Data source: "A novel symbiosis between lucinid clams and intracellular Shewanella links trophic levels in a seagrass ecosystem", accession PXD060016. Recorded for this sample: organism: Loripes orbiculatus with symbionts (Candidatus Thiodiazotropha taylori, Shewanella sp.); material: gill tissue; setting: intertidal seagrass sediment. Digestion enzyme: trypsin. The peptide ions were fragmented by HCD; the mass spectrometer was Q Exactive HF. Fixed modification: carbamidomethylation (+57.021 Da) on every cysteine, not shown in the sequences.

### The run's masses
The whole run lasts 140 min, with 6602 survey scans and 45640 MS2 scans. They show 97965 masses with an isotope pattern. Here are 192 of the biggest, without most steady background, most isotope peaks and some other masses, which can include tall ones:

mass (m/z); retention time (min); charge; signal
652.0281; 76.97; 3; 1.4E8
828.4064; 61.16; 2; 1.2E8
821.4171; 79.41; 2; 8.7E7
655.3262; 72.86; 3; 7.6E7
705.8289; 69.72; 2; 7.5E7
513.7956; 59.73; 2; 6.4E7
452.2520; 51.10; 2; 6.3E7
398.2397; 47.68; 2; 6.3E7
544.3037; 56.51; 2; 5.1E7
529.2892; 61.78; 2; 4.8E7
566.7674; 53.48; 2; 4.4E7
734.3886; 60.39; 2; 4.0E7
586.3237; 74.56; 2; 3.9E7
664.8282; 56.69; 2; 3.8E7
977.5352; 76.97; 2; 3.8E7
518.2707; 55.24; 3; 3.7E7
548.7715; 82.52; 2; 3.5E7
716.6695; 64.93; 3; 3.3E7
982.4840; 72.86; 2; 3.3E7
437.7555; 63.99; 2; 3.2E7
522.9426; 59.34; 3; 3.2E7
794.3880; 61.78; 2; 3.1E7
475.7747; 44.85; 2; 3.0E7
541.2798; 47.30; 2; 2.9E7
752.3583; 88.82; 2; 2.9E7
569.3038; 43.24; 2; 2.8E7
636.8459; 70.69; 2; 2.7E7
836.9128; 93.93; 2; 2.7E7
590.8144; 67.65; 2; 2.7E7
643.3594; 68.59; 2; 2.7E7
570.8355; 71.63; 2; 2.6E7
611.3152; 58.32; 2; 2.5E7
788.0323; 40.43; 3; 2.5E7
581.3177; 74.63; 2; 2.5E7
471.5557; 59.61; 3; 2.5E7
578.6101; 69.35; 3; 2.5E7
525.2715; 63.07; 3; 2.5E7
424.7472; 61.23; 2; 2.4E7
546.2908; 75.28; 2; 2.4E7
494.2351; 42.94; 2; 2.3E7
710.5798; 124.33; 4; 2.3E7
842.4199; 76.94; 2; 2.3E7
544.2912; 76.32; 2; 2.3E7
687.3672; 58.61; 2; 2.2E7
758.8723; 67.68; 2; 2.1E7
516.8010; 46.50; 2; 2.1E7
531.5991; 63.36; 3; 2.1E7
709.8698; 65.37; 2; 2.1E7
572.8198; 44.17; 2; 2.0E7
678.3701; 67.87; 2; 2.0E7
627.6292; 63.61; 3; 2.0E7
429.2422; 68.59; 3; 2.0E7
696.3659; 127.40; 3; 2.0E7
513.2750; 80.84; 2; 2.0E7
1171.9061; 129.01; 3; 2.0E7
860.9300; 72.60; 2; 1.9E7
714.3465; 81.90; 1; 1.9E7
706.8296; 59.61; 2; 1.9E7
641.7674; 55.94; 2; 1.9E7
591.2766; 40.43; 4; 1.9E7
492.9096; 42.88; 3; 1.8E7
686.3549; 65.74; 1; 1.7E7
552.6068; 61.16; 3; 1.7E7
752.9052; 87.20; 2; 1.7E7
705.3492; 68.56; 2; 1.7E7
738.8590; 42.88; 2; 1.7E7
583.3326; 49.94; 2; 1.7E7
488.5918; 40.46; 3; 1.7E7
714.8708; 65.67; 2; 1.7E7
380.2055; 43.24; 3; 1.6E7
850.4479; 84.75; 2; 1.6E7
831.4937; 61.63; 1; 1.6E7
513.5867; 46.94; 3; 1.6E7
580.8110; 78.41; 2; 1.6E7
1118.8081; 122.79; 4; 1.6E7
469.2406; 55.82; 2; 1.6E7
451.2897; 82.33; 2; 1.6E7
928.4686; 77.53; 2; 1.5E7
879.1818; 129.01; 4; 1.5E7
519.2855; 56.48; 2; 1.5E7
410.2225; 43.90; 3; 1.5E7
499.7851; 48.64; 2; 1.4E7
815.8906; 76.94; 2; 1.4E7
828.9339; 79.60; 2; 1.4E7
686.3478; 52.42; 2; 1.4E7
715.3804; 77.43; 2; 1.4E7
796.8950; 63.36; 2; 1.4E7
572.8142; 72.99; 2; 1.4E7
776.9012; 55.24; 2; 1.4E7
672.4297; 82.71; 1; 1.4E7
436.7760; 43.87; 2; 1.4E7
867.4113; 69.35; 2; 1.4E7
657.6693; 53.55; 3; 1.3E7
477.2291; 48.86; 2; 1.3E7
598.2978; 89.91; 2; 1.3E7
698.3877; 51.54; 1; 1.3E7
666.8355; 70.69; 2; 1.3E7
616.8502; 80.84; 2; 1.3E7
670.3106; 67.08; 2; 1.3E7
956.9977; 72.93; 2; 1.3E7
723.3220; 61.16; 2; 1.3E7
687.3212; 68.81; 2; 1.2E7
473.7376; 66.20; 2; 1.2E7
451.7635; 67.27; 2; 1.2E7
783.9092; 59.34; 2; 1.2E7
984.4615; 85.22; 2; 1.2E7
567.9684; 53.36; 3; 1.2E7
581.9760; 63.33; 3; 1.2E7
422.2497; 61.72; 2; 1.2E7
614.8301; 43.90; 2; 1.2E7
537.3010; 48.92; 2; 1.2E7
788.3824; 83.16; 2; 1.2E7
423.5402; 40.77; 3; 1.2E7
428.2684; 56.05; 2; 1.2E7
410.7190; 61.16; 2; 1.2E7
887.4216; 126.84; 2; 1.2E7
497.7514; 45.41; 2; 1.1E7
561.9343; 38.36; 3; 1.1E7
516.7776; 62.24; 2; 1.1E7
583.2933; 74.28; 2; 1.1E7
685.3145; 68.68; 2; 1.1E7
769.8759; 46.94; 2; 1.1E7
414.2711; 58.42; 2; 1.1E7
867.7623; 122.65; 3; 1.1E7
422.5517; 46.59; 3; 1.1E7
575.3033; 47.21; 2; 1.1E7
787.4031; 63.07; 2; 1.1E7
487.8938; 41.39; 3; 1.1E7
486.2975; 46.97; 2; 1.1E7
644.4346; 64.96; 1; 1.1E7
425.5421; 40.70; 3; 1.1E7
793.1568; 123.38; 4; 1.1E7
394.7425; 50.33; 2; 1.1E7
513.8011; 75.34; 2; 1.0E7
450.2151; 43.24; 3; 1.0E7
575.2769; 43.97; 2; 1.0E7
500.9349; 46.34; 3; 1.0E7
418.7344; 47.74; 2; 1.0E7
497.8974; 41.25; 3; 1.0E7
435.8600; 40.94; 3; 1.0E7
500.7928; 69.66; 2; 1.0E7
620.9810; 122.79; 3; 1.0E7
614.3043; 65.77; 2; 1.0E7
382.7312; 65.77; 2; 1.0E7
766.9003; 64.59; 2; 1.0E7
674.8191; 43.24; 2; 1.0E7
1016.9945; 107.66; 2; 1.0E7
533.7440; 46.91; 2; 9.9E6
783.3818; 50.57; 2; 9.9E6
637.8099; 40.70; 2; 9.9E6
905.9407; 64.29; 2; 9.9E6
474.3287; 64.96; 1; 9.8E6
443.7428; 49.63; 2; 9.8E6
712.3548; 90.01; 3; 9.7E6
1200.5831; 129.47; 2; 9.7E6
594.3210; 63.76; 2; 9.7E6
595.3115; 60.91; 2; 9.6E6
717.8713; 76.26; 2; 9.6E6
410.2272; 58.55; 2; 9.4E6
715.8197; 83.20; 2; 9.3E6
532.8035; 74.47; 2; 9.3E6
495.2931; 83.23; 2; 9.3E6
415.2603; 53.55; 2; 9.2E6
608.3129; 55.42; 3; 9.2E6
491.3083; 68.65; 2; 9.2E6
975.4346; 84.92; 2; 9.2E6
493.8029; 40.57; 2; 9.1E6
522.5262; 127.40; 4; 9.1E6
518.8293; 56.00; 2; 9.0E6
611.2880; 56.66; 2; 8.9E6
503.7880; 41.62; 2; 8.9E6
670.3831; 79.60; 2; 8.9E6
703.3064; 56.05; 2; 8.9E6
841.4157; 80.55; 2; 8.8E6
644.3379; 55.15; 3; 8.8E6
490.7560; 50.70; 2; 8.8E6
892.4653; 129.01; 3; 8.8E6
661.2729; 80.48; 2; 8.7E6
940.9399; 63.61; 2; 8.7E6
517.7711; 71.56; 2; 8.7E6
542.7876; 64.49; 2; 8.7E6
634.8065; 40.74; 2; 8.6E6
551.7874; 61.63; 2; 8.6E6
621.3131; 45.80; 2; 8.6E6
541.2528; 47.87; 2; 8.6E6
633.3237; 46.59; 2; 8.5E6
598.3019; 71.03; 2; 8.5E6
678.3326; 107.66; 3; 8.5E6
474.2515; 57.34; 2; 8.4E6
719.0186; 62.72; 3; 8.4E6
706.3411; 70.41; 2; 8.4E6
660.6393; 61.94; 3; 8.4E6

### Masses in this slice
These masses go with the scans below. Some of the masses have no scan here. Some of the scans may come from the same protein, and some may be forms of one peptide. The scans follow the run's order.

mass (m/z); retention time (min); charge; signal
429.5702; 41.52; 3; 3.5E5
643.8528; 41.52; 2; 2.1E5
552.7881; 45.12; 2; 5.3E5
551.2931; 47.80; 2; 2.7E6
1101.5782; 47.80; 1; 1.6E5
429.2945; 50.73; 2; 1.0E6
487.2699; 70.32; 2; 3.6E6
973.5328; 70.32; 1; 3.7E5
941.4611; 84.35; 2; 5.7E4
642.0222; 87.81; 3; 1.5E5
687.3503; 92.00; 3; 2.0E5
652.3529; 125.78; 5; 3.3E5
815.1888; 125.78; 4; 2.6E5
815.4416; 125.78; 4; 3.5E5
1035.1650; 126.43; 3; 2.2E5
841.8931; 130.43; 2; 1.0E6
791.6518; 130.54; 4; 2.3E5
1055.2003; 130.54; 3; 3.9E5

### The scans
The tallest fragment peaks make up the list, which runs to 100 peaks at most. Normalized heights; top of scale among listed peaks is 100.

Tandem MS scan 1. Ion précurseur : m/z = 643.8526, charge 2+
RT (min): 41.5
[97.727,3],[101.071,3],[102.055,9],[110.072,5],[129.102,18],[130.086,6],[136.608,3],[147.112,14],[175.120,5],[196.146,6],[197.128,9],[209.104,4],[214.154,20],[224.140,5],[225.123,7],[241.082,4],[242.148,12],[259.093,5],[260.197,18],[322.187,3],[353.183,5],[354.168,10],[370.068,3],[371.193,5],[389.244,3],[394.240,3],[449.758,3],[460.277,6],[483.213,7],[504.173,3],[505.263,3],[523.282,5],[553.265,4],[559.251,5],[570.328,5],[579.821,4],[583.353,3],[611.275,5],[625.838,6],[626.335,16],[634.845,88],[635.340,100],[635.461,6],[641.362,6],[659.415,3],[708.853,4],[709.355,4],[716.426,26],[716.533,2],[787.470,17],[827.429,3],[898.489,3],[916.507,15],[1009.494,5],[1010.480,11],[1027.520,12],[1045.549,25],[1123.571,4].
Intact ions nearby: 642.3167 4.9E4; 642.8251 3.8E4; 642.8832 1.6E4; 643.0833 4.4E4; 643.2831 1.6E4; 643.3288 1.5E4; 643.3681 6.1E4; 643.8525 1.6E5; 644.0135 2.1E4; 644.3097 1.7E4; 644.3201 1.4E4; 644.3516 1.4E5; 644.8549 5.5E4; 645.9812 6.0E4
Ions assigned: a1 (101.071) | imm(E) (102.055) | y1-H2O (129.102) | y1-NH3 (130.086) | y1 (147.112) | a2 (214.154) | b2-H2O (224.140) | b2-NH3 (225.123) | EE-H2O internal (241.082) | b2 (242.148) | EE internal (259.093) | y2 (260.197) | b3-H2O (353.183) | b3-NH3 (354.168) | b3 (371.193) | y3 (389.244) | y8++ (394.240) | y9-H2O++ (449.758) | y4 (460.277) | b4-NH3 (483.213) | y10++ (523.282) | b5-H2O (553.265) | y11++ (579.821) | b6-NH3 (611.275) | p-H2O++ (634.845) | p-NH3++ (635.340) | y6 (659.415) | y7 (716.426) | y8 (787.470) | b8 (827.429) | y9-H2O (898.489) | y9 (916.507) | b10-H2O (1009.494) | b10-NH3 (1010.480) | b10 (1027.520) | y10 (1045.549) | b11-NH3 (1123.571)
Proposed sequence: QLEEAGAKAEIK (0.99)
Protein: Large ribosomal subunit protein bL12 (rplL, A0A9E4P6X4, Candidatus Thiodiazotropha)

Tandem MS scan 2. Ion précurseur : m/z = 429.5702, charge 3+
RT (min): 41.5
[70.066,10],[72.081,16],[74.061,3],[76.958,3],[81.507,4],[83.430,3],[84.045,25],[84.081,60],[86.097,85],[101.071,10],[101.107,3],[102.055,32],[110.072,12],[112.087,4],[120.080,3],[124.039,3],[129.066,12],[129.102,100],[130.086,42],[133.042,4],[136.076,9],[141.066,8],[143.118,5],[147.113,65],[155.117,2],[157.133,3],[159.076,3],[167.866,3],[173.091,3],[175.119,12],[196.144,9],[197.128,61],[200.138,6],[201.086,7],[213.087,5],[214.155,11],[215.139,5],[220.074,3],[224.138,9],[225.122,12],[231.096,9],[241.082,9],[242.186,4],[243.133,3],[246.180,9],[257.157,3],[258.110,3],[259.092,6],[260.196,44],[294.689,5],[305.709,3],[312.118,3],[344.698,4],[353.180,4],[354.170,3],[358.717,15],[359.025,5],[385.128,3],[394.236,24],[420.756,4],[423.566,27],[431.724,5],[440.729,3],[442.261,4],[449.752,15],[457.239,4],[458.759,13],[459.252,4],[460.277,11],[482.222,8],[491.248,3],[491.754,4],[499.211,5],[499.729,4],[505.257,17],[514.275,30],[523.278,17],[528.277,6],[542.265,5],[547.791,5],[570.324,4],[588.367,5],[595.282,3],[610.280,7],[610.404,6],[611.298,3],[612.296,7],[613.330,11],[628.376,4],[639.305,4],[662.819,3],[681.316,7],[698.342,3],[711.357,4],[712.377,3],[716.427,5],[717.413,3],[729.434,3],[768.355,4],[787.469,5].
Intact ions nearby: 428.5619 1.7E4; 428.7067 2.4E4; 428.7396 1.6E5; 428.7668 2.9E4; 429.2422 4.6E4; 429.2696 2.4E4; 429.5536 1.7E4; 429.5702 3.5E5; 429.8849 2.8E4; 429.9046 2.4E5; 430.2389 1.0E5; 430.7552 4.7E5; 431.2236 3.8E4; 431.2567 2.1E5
Same neutral mass as scan 1, at another charge and at about the same time. Recurring here: that scan's y1, y2, y4, y7, y8, y8++ and y10++.
Ions assigned: y1++ (74.061) | imm(E-H2O) (84.045) | imm(K-NH3) (84.081) | imm(L/I) (86.097) | a1 (101.071) | imm(K) (101.107) | imm(E) (102.055) | AG internal (129.066) | y1-H2O (129.102) | y1-NH3 (130.086) | y1 (147.113) | EA-CO internal (173.091) | AK internal (200.138) | EA internal (201.086) | a2 (214.155) | LE-CO internal (215.139) | b2-H2O (224.138) | b2-NH3 (225.122) | EE-CO internal (231.096) | EE-H2O internal (241.082) | y2-H2O (242.186) | LE internal (243.133) | EAG internal (258.110) | EE internal (259.092) | y2 (260.196) | y5++ (294.689) | b3-H2O (353.180) | y7++ (358.717) | y8++ (394.236) | p-H2O+++ (423.566) | b9-H2O++ (440.729) | y4-H2O (442.261) | y9-H2O++ (449.752) | y9++ (458.759) | y4 (460.277) | b4-H2O (482.222) | y10-H2O++ (514.275) | y10++ (523.278) | y5 (588.367) | b6-H2O (610.280) | b7-H2O (681.316) | y7 (716.427) | y8 (787.469)
Proposed sequence: QLEEAGAKAEIK (0.99)
Protein: Large ribosomal subunit protein bL12 (rplL, A0A9E4P6X4, Candidatus Thiodiazotropha)

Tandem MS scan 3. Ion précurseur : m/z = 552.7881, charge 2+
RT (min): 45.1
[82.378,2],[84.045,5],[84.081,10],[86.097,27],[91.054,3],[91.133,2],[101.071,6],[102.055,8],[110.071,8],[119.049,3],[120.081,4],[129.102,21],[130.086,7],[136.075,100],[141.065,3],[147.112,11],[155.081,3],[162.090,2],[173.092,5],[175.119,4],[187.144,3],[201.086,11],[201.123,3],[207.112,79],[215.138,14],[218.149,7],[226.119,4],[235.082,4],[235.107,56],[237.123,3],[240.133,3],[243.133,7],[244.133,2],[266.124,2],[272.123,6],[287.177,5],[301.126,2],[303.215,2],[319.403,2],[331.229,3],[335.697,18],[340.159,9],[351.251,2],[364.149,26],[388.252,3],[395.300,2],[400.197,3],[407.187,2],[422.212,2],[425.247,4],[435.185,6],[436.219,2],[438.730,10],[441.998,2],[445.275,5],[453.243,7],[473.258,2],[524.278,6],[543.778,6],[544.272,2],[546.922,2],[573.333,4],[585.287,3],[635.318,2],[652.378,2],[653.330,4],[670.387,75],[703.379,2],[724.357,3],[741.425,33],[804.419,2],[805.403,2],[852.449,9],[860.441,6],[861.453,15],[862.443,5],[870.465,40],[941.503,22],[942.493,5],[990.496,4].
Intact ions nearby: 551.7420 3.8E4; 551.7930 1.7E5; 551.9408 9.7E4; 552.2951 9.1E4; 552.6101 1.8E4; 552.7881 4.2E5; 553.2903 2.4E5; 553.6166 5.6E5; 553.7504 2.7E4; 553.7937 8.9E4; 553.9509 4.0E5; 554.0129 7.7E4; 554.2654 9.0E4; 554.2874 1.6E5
Ions assigned: imm(E-H2O) (84.045) | imm(K-NH3) (84.081) | imm(L/I) (86.097) | imm(Q) (101.071) | imm(E) (102.055) | y1-H2O (129.102) | y1-NH3 (130.086) | imm(Y) (136.075) | y1 (147.112) | AE-CO internal (173.092) | AE internal (201.086) | y2-NH3 (201.123) | a2 (207.112) | y2 (218.149) | PQ internal (226.119) | b2 (235.107) | AEA internal (272.123) | y3 (331.229) | y6++ (335.697) | PQN internal (340.159) | b3 (364.149) | b4 (435.185) | y4 (445.275) | PQNI internal (453.243) | PQNIA internal (524.278) | p-H2O++ (543.778) | p-NH3++ (544.272) | y5 (573.333) | y6 (670.387) | y7 (741.425) | y8-H2O (852.449) | y8 (870.465) | y9 (941.503)
Proposed sequence: YAEAPQNIAK (0.99)

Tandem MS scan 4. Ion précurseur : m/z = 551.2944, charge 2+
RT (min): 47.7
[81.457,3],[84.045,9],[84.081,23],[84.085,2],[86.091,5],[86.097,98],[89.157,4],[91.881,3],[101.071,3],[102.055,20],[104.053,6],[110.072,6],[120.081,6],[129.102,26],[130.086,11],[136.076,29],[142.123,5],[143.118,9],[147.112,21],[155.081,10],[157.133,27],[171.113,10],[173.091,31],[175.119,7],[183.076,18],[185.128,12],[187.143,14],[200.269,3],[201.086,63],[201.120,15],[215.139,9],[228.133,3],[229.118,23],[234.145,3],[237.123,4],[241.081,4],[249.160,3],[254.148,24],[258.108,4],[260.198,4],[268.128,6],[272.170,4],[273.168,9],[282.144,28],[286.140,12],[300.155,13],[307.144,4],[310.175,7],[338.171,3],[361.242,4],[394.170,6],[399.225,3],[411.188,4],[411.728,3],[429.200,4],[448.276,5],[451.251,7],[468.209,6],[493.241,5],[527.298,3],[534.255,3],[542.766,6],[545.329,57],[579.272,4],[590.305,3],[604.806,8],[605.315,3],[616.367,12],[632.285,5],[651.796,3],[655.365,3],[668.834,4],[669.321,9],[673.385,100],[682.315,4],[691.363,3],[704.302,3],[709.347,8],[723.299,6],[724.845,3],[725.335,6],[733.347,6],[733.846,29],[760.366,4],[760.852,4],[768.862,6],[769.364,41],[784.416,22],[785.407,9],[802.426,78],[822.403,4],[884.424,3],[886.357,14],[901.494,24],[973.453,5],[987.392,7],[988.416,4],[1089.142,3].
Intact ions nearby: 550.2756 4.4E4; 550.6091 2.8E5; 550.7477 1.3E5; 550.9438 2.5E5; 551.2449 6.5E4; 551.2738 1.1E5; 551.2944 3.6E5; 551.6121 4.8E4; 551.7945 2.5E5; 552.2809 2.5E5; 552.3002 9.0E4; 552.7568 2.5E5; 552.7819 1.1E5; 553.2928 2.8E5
Ions assigned: imm(E-H2O) (84.045) | imm(K-NH3) (84.081) | imm(L/I) (86.097) | a1 (102.055) | y1-H2O (129.102) | y1-NH3 (130.086) | AV-CO internal (143.118) | y1 (147.112) | AV internal (171.113) | a2 (173.091) | b2-H2O (183.076) | TL-CO internal (187.143) | b2 (201.086) | TL internal (215.139) | VE internal (229.118) | EGA internal (258.108) | y2 (260.198) | VEG-H2O internal (268.128) | y5++ (273.168) | b3-H2O (282.144) | VEG internal (286.140) | b3 (300.155) | y3 (361.242) | PSTL internal (399.225) | b4-H2O (411.188) | b4 (429.200) | y4 (448.276) | y9++ (451.251) | b5-H2O (468.209) | y5 (545.329) | y6 (616.367) | y7 (673.385) | y8-H2O (784.416) | y8-NH3 (785.407) | y8 (802.426) | y9 (901.494)
Proposed sequence: EAVEGAPSTLK (0.99)
Protein: Large ribosomal subunit protein bL12 (rplL, A0A9E4P6X4, Candidatus Thiodiazotropha)

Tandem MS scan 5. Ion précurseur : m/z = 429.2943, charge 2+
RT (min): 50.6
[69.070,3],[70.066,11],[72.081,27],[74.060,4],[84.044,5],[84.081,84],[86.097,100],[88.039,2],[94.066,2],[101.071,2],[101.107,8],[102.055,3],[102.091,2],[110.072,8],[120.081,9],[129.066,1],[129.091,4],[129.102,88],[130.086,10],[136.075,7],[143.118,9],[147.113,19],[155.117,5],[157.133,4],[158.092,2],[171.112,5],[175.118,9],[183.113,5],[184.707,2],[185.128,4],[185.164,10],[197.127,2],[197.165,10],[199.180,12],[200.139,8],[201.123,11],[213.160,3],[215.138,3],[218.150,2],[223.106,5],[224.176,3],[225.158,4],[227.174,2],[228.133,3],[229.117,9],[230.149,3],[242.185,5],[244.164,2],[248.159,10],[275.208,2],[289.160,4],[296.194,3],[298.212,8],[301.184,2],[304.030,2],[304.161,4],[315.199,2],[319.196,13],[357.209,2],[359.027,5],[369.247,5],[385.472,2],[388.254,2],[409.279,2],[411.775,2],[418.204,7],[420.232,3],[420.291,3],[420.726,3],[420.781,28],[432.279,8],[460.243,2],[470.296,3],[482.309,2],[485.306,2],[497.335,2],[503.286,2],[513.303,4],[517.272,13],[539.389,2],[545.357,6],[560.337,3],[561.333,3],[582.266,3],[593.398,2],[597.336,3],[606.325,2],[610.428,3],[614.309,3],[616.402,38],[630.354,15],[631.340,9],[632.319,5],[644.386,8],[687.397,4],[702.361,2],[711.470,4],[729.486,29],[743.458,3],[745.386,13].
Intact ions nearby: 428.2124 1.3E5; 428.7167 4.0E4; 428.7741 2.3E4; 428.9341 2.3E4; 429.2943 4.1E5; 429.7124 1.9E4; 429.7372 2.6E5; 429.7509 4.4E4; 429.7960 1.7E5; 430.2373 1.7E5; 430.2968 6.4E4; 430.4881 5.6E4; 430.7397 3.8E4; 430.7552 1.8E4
Ions assigned: imm(T) (74.060) | imm(K-NH3) (84.081) | imm(L/I) (86.097) | a1 (101.107) | y1-H2O (129.102) | y1-NH3 (130.086) | y1 (147.113) | b2-H2O (224.176) | b2-NH3 (225.158) | y2-H2O (230.149) | b2 (242.185) | y2 (248.159) | b3-NH3 (296.194) | LAI internal (298.212) | y3-H2O (301.184) | y3 (319.196) | AIIA internal (369.247) | b4-NH3 (409.279) | p-H2O++ (420.291) | p-NH3++ (420.781) | y4 (432.279) | b5 (539.389) | y5 (545.357) | b6-NH3 (593.398) | b6 (610.428) | y6 (616.402) | b7 (711.470) | y7 (729.486)
Proposed sequence: KLAIIATK (0.99)
Protein: DsrE/DsrF/DrsH-like family protein (JAY77_06060, A0A9E4NW39, Candidatus Thiodiazotropha)

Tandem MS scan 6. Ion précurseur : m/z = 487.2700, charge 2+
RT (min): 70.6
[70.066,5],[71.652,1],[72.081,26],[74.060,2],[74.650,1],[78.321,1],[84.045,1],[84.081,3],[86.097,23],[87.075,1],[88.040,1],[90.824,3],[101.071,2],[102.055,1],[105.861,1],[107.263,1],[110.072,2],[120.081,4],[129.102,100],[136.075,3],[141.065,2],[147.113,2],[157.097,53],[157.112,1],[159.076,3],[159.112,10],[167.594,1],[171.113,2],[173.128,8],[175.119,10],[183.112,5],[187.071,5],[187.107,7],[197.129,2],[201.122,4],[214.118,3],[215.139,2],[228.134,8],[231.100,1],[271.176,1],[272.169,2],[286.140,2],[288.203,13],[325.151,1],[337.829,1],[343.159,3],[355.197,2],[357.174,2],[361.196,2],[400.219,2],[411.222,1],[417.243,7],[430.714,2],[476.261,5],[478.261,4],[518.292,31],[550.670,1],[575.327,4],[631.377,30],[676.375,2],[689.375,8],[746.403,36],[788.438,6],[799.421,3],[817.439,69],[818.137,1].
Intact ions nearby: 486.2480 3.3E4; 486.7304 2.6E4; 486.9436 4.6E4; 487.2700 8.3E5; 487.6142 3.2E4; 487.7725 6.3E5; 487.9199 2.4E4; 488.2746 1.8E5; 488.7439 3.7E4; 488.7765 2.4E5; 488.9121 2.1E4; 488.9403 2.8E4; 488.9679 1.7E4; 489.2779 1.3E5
Ions assigned: imm(V) (72.081) | imm(T) (74.060) | imm(E-H2O) (84.045) | imm(L/I) (86.097) | imm(D) (88.040) | imm(E) (102.055) | a2 (129.102) | b2 (157.097) | AD-CO internal (159.076) | VA internal (171.113) | y1 (175.119) | AD internal (187.071) | LT-H2O internal (197.129) | LT internal (215.139) | b3 (228.134) | y2-NH3 (271.176) | VAD internal (286.140) | y2 (288.203) | b4-H2O (325.151) | b4 (343.159) | y3-NH3 (400.219) | y3 (417.243) | p-H2O++ (478.261) | y4 (518.292) | y5 (631.377) | y6 (746.403) | b8 (799.421) | y7 (817.439)
Proposed sequence: GVADLTELR (0.99)
Protein: DsrE/DsrF/DrsH-like family protein (JAY77_06060, A0A9E4NW39, Candidatus Thiodiazotropha)

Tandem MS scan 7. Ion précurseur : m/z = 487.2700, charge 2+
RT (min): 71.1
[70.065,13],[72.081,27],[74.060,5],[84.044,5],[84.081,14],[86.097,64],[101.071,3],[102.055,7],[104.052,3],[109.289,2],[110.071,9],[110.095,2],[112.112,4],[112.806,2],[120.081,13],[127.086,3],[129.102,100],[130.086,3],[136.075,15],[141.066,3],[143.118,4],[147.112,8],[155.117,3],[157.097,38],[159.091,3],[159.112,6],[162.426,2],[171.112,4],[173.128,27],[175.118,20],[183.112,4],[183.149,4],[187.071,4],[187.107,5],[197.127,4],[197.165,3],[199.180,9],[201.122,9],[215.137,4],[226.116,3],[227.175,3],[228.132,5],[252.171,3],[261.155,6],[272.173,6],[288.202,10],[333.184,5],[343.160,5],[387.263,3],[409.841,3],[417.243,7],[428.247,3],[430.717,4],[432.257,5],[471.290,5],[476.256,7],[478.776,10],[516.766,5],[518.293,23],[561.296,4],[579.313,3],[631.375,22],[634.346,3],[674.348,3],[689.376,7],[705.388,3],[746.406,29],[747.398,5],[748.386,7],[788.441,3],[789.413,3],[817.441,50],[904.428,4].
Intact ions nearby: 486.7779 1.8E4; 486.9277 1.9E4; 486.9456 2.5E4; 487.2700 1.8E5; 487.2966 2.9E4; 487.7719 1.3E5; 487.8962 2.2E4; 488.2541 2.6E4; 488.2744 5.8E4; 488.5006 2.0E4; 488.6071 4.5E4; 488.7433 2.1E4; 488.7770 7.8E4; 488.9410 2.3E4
Same precursor as scan 6 and at about the same time. Shared peaks include that scan's b4, y1, y2, y3, y4, y5, y6 and y7.
Ions assigned: imm(V) (72.081) | imm(T) (74.060) | imm(E-H2O) (84.044) | imm(L/I) (86.097) | imm(E) (102.055) | a2 (129.102) | VA-CO internal (143.118) | b2 (157.097) | VA internal (171.112) | y1 (175.118) | AD internal (187.071) | LT-H2O internal (197.127) | LT internal (215.137) | b3 (228.132) | y2 (288.202) | b4 (343.160) | y3 (417.243) | y4 (518.293) | y5 (631.375) | y6 (746.406) | y7 (817.441)
Proposed sequence: GVADLTELR (0.99)
Protein: DsrE/DsrF/DrsH-like family protein (JAY77_06060, A0A9E4NW39, Candidatus Thiodiazotropha)

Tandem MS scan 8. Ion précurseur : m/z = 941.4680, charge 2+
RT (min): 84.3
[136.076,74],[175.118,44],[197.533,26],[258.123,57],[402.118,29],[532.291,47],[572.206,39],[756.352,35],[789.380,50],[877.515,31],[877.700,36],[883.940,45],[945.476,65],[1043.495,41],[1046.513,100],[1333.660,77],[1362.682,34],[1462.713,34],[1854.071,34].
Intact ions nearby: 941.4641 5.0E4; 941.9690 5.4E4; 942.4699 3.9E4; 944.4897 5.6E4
Ions assigned: no assignments
Proposed sequence: none found

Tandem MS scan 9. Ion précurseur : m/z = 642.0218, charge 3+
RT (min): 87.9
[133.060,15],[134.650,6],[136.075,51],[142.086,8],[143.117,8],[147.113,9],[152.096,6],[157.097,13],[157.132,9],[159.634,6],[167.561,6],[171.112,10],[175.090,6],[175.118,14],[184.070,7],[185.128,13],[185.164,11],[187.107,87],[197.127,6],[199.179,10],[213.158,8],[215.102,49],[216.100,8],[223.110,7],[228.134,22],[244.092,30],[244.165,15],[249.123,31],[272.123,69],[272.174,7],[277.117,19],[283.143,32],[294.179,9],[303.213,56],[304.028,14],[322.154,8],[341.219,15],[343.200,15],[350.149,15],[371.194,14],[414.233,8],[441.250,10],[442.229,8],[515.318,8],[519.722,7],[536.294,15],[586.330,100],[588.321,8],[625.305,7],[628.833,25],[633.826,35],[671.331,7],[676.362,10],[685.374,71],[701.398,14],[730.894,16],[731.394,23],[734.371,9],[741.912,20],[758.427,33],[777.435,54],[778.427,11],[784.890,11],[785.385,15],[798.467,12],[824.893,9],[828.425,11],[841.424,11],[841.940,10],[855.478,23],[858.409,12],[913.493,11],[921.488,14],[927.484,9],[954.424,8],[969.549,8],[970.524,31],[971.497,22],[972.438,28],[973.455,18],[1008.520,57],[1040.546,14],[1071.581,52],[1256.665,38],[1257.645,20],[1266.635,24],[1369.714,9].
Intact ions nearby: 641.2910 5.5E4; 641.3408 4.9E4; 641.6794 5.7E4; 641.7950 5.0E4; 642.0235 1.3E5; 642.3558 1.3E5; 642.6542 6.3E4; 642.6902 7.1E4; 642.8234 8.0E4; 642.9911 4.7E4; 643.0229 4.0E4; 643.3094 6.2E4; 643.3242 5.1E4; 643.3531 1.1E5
Ions assigned: VA-CO internal (143.117) | VG internal (157.097) | AI-CO internal (157.132) | VA internal (171.112) | y1 (175.118) | AI internal (185.128) | LV-CO internal (185.164) | a2 (187.107) | VP internal (197.127) | LV internal (213.158) | b2 (215.102) | GVA internal (228.134) | b3 (272.123) | y2 (303.213) | GVAI internal (341.219) | y6++ (343.200) | b4 (371.194) | a5 (414.233) | b5 (442.229) | y10++ (536.294) | y5 (586.330) | y12++ (628.833) | y13-H2O++ (676.362) | y13++ (685.374) | y14++ (741.912) | y15++ (777.435) | y17++ (855.478) | y9 (970.524) | y10 (1071.581) | y12 (1256.665)
Proposed sequence: DVGVAIIGQTGDLVPADKR (0.99)
Protein: Thymidine phosphorylase (deoA, A0AAW6QTG2, Shewanella xiamenensis)

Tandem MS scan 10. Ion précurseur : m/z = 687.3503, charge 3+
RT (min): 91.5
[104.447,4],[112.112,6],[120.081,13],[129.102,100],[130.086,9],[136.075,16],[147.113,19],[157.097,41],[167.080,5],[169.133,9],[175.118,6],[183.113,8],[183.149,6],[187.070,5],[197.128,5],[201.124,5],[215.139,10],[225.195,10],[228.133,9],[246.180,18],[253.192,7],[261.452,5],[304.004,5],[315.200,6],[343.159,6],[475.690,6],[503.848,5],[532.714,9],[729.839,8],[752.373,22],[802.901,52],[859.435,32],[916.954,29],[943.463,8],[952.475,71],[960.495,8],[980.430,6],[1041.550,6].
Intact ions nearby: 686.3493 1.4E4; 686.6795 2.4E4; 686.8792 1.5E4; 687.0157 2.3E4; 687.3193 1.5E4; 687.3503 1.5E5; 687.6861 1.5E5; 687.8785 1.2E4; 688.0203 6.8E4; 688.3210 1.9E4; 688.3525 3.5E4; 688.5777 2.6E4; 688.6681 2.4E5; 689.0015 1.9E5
Against scan 6, the neutral mass is about 1086.50 Da heavier. The peaks in common include that scan's b2, b3 and b4.
Ions assigned: a2 (129.102) | y1-NH3 (130.086) | y1 (147.113) | b2 (157.097) | AD internal (187.070) | LT-H2O internal (197.128) | LT internal (215.139) | b3 (228.133) | y2 (246.180) | b4 (343.159) | y12++ (752.373) | y13++ (802.901) | y14++ (859.435) | y15++ (916.954) | y16-H2O++ (943.463) | y16++ (952.475)
Proposed sequence: GVADLTELRELCQEAEVK (0.90)
Protein: DsrE/DsrF/DrsH-like family protein (JAY77_06060, A0A9E4NW39, Candidatus Thiodiazotropha)

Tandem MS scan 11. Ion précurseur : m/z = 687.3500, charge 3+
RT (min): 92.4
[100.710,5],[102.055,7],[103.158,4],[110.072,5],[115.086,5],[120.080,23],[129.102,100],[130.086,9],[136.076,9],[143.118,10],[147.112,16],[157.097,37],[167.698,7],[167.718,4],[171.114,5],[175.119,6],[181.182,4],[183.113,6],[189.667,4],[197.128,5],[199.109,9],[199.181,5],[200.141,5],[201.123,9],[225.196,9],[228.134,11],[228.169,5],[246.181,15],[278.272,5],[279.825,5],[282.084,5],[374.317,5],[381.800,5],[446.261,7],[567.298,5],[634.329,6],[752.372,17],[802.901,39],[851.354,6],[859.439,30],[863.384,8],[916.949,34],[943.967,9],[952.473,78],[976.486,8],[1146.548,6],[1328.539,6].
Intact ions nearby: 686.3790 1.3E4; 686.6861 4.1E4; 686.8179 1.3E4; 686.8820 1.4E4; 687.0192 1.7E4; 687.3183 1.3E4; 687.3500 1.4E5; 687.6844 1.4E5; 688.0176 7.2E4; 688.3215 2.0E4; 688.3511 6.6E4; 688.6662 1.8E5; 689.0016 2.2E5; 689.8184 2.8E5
The same precursor as scan 10. The peaks in common include that scan's b3, y1, y2, y12++, y13++, y14++, y15++ and y16++.
Ions assigned: imm(E) (102.055) | a2 (129.102) | y1-NH3 (130.086) | VA-CO internal (143.118) | y1 (147.112) | b2 (157.097) | VA internal (171.114) | a3 (200.141) | b3 (228.134) | y2-H2O (228.169) | y2 (246.181) | y4 (446.261) | y12++ (752.372) | y13++ (802.901) | y14++ (859.439) | y7 (863.384) | y15++ (916.949) | y16-NH3++ (943.967) | y16++ (952.473) | y8 (976.486)
Proposed sequence: GVADLTELRELCQEAEVK (0.99)
Protein: DsrE/DsrF/DrsH-like family protein (JAY77_06060, A0A9E4NW39, Candidatus Thiodiazotropha)

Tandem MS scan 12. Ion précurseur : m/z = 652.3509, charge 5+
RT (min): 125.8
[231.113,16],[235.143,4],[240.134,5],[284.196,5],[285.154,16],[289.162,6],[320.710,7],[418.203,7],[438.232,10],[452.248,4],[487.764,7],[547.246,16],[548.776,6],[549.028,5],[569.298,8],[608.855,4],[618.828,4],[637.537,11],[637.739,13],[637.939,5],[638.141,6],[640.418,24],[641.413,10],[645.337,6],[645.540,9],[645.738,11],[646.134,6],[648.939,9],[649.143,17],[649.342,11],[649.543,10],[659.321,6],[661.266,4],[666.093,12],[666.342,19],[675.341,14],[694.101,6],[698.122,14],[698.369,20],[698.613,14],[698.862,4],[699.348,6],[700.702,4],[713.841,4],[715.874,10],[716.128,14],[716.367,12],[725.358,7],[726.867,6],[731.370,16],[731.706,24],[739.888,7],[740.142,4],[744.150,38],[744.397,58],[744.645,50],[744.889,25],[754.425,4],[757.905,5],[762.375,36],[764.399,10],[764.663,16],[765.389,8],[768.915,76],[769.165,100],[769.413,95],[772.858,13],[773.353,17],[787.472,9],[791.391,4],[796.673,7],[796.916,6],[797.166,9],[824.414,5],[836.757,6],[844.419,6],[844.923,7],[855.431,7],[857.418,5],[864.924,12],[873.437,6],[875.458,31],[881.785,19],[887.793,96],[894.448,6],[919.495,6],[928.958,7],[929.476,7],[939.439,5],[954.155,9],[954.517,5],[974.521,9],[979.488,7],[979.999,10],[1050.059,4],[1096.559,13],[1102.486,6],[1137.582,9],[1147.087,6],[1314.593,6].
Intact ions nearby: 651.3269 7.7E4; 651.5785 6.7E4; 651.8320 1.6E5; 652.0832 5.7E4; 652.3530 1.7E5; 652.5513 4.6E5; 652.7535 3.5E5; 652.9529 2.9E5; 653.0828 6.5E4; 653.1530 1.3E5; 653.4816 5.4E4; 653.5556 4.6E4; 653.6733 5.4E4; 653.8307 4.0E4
Ions assigned: VLA internal (284.196) | b3 (285.154) | y3 (289.162) | y4 (418.203) | y8++ (438.232) | b5-NH3 (452.248) | y9++ (487.764) | y5 (547.246) | y10++ (569.298) | y11++ (618.828) | p-NH3^5 (648.939) | p-NH3^5 M+1 (649.143) | p-NH3^5 M+2 (649.342) | p-NH3^5 M+3 (649.543) | y6 (675.341) | y13++ (726.867) | y19+++ (731.370) | y19+++ M+1 (731.706) | y7 (762.375) | y14++ (791.391) | y23+++ (855.431) | y15++ (864.924) | y8 (875.458) | y24+++ (887.793) | y16++ (928.958) | y26+++ (954.155) | y9 (974.521) | y17++ (979.488) | y19++ (1096.559) | y10 (1137.582) | y20++ (1147.087)
Proposed sequence: GQVLAKPGTITPHTKFESEVYVLSKEEGGR (0.99)

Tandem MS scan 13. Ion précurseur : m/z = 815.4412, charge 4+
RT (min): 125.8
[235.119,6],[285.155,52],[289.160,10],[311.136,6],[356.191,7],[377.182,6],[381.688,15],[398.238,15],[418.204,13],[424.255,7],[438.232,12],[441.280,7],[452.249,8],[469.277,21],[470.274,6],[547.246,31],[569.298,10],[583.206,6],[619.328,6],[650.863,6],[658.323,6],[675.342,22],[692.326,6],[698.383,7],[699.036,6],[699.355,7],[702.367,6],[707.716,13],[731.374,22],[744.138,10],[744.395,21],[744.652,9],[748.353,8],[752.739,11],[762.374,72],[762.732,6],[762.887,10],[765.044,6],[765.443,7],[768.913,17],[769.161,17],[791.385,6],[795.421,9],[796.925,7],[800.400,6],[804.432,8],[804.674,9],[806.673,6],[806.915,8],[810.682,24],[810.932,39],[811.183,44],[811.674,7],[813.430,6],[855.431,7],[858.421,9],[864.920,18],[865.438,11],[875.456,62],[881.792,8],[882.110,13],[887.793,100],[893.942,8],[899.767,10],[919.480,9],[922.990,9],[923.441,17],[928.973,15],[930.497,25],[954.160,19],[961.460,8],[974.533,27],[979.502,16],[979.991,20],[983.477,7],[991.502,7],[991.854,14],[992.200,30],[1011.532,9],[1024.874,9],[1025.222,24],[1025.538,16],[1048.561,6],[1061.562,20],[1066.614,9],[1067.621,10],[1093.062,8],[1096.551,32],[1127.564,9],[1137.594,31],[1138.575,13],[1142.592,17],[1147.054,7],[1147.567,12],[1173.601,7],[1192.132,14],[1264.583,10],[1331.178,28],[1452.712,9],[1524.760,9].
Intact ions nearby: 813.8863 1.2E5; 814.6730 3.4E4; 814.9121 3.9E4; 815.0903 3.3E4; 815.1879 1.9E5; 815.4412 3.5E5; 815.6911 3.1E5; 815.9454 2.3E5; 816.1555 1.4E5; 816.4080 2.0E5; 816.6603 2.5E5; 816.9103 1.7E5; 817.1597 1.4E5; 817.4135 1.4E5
Ions assigned: PH internal (235.119) | b3 (285.155) | y3 (289.160) | y7++ (381.688) | b4 (398.238) | y4 (418.204) | y8++ (438.232) | a5 (441.280) | b5-NH3 (452.249) | b5 (469.277) | y5 (547.246) | y10++ (569.298) | b13++ (650.863) | y6-NH3 (658.323) | y6 (675.342) | b20+++ (707.716) | y19+++ (731.374) | y7 (762.374) | y20+++ (765.044) | b15++ (765.443) | y28++++ (768.913) | y28++++ M+1 (769.161) | y14++ (791.385) | p-H2O++++ (810.682) | p-NH3++++ (810.932) | p-NH3++++ M+1 (811.183) | y23+++ (855.431) | y8-NH3 (858.421) | y15++ (864.920) | y8 (875.456) | y24+++ (887.793) | y16++ (928.973) | y25+++ (930.497) | y26+++ (954.160) | y9 (974.533) | y17++ (979.502) | y27+++ (991.854) | b19++ (1011.532) | y28+++ (1024.874) | b11 (1066.614) | b11 M+1 (1067.621) | y19++ (1096.551) | y10 (1137.594) | y20-NH3++ (1138.575) | b21++ (1142.592) | y20++ (1147.054) | b22++ (1192.132) | y24++ (1331.178) | y13 (1452.712)
Proposed sequence: GQVLAKPGTITPHTKFESEVYVLSKEEGGR as its M+1 isotope (0.99)

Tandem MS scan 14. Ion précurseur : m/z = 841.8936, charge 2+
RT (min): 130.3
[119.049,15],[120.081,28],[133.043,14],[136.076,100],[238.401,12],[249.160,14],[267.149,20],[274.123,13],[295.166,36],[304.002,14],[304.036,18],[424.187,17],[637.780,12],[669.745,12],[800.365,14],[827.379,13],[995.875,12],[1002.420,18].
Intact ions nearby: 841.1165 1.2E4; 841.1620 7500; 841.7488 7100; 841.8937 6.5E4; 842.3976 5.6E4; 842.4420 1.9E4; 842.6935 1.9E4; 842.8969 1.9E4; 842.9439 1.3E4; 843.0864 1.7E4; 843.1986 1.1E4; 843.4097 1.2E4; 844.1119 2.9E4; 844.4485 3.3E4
Ions assigned: imm(F) (120.081) | imm(C(cam)) (133.043) | imm(Y) (136.076) | a2 (267.149) | IC internal (274.123) | y2 (295.166) | b3 (424.187) | b7 (800.365) | b9 (1002.420)
Proposed sequence: FFEFAGTSDICLYI (0.85)
Protein: DsrE/DsrF/DrsH-like family protein (JAY77_06060, A0A9E4NW39, Candidatus Thiodiazotropha)

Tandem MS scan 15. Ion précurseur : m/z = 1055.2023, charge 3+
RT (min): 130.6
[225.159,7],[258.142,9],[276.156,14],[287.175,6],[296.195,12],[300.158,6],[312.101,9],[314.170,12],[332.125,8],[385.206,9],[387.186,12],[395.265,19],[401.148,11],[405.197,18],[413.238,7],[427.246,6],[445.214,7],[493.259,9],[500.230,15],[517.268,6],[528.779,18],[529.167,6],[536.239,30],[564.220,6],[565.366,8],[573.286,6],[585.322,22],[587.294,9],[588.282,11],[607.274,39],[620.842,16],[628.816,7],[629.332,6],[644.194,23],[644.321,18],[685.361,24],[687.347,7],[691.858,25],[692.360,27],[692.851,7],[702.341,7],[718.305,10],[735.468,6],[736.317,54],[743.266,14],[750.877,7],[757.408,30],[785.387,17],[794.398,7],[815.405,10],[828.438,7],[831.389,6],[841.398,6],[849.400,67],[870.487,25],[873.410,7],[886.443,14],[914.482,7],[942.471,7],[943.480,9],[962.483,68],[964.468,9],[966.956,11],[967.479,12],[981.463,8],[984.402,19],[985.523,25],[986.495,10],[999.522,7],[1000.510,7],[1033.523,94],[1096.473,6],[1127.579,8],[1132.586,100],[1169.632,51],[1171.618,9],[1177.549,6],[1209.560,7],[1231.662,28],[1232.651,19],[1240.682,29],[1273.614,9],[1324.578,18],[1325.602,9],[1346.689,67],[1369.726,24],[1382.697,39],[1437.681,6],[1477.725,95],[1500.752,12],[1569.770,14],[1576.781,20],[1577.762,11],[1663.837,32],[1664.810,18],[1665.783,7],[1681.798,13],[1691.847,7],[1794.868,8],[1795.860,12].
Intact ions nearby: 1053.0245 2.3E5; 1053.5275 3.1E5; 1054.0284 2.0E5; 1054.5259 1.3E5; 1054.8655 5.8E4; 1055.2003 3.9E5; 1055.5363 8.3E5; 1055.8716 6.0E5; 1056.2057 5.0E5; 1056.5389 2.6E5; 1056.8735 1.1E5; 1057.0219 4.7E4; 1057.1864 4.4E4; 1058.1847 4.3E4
Ions assigned: b3 (258.142) | y2 (276.156) | IAE internal (314.170) | AEM internal (332.125) | AIAE internal (385.206) | y3-H2O (387.186) | y3 (405.197) | ILDA internal (413.238) | IAEM internal (445.214) | b9++ (493.259) | y9++ (517.268) | b10++ (528.779) | y4 (536.239) | b11++ (585.322) | y5 (607.274) | b12++ (620.842) | b6 (644.321) | b13++ (685.361) | y6-H2O (718.305) | y6 (736.317) | b14++ (750.877) | b7 (757.408) | b15-H2O++ (785.387) | b15++ (794.398) | y7-H2O (831.389) | y7 (849.400) | b8 (870.487) | y8 (962.483) | b18++ (966.956) | b9 (985.523) | y9 (1033.523) | y10 (1132.586) | b11 (1169.632) | y11 (1231.662) | b12 (1240.682) | y12 (1346.689) | b13 (1369.726) | y13 (1477.725) | b14 (1500.752) | b15-H2O (1569.770) | y14 (1576.781) | y15 (1663.837) | y16 (1794.868) | y16 M+1 (1795.860)
Proposed sequence: AVSKEEILDAIAEMSVMDVVALIEAMEEK (0.99)
Protein: Large ribosomal subunit protein bL12 (rplL, A0A9E4P6X4, Candidatus Thiodiazotropha)

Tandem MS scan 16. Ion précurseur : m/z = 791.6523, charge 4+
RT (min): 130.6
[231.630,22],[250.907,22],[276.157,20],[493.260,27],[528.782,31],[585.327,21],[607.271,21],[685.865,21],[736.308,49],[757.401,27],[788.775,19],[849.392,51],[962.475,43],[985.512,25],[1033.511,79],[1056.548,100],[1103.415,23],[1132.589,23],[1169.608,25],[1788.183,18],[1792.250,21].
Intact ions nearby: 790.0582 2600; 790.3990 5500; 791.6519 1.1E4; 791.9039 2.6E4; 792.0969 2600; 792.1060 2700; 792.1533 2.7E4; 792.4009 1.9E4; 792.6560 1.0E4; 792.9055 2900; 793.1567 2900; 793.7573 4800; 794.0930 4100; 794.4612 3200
The same neutral mass as scan 15, at another charge and at about the same time. Shared peaks include scan 15's b11++, y2, y5, y6, y7, y8, y9 and y10.
Ions assigned: y2 (276.157) | b9++ (493.260) | b10++ (528.782) | b11++ (585.327) | y5 (607.271) | y6 (736.308) | b7 (757.401) | y7 (849.392) | y8 (962.475) | b9 (985.512) | y9 (1033.511) | b10 (1056.548) | y10 (1132.589)
Proposed sequence: AVSKEEILDAIAEMSVMDVVALIEAMEEK (0.90)
Protein: Large ribosomal subunit protein bL12 (rplL, A0A9E4P6X4, Candidatus Thiodiazotropha)

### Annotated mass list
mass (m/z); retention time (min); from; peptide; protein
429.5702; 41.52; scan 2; QLEEAGAKAEIK; rplL
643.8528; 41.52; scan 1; QLEEAGAKAEIK; rplL
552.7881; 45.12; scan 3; YAEAPQNIAK; -
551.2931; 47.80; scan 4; EAVEGAPSTLK; rplL
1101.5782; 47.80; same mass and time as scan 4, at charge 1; EAVEGAPSTLK; rplL
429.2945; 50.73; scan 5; KLAIIATK; DsrE/DsrF/DrsH-like family protein (A0A9E4NW39)
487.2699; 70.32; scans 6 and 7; GVADLTELR; DsrE/DsrF/DrsH-like family protein (A0A9E4NW39)
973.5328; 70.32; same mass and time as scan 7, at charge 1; GVADLTELR; DsrE/DsrF/DrsH-like family protein (A0A9E4NW39)
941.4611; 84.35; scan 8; unassigned; -
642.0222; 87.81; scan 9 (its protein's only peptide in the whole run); DVGVAIIGQTGDLVPADKR; deoA (rests on one peptide)
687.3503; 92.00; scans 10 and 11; GVADLTELRELCQEAEVK; DsrE/DsrF/DrsH-like family protein (A0A9E4NW39)
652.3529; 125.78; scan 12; GQVLAKPGTITPHTKFESEVYVLSKEEGGR; -
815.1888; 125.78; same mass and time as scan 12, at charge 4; GQVLAKPGTITPHTKFESEVYVLSKEEGGR; -
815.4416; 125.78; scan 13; GQVLAKPGTITPHTKFESEVYVLSKEEGGR as its M+1 isotope; -
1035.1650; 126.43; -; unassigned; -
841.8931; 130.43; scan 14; FFEFAGTSDICLYI; DsrE/DsrF/DrsH-like family protein (A0A9E4NW39)
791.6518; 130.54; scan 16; AVSKEEILDAIAEMSVMDVVALIEAMEEK; rplL
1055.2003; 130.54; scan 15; AVSKEEILDAIAEMSVMDVVALIEAMEEK; rplL

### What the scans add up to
- Scans 1, 2, 4, 15 and 16: 3 peptides of Large ribosomal subunit protein bL12 (rplL, A0A9E4P6X4, Candidatus Thiodiazotropha). These scans cover residues 2-30, 91-101 and 115-126 of its 126 residues.
- Scans 5, 6, 7, 10, 11 and 14: 4 peptides of DsrE/DsrF/DrsH-like family protein (JAY77_06060, A0A9E4NW39, Candidatus Thiodiazotropha). These scans cover residues 6-13, 100-117 and 147-160 of its 160 residues.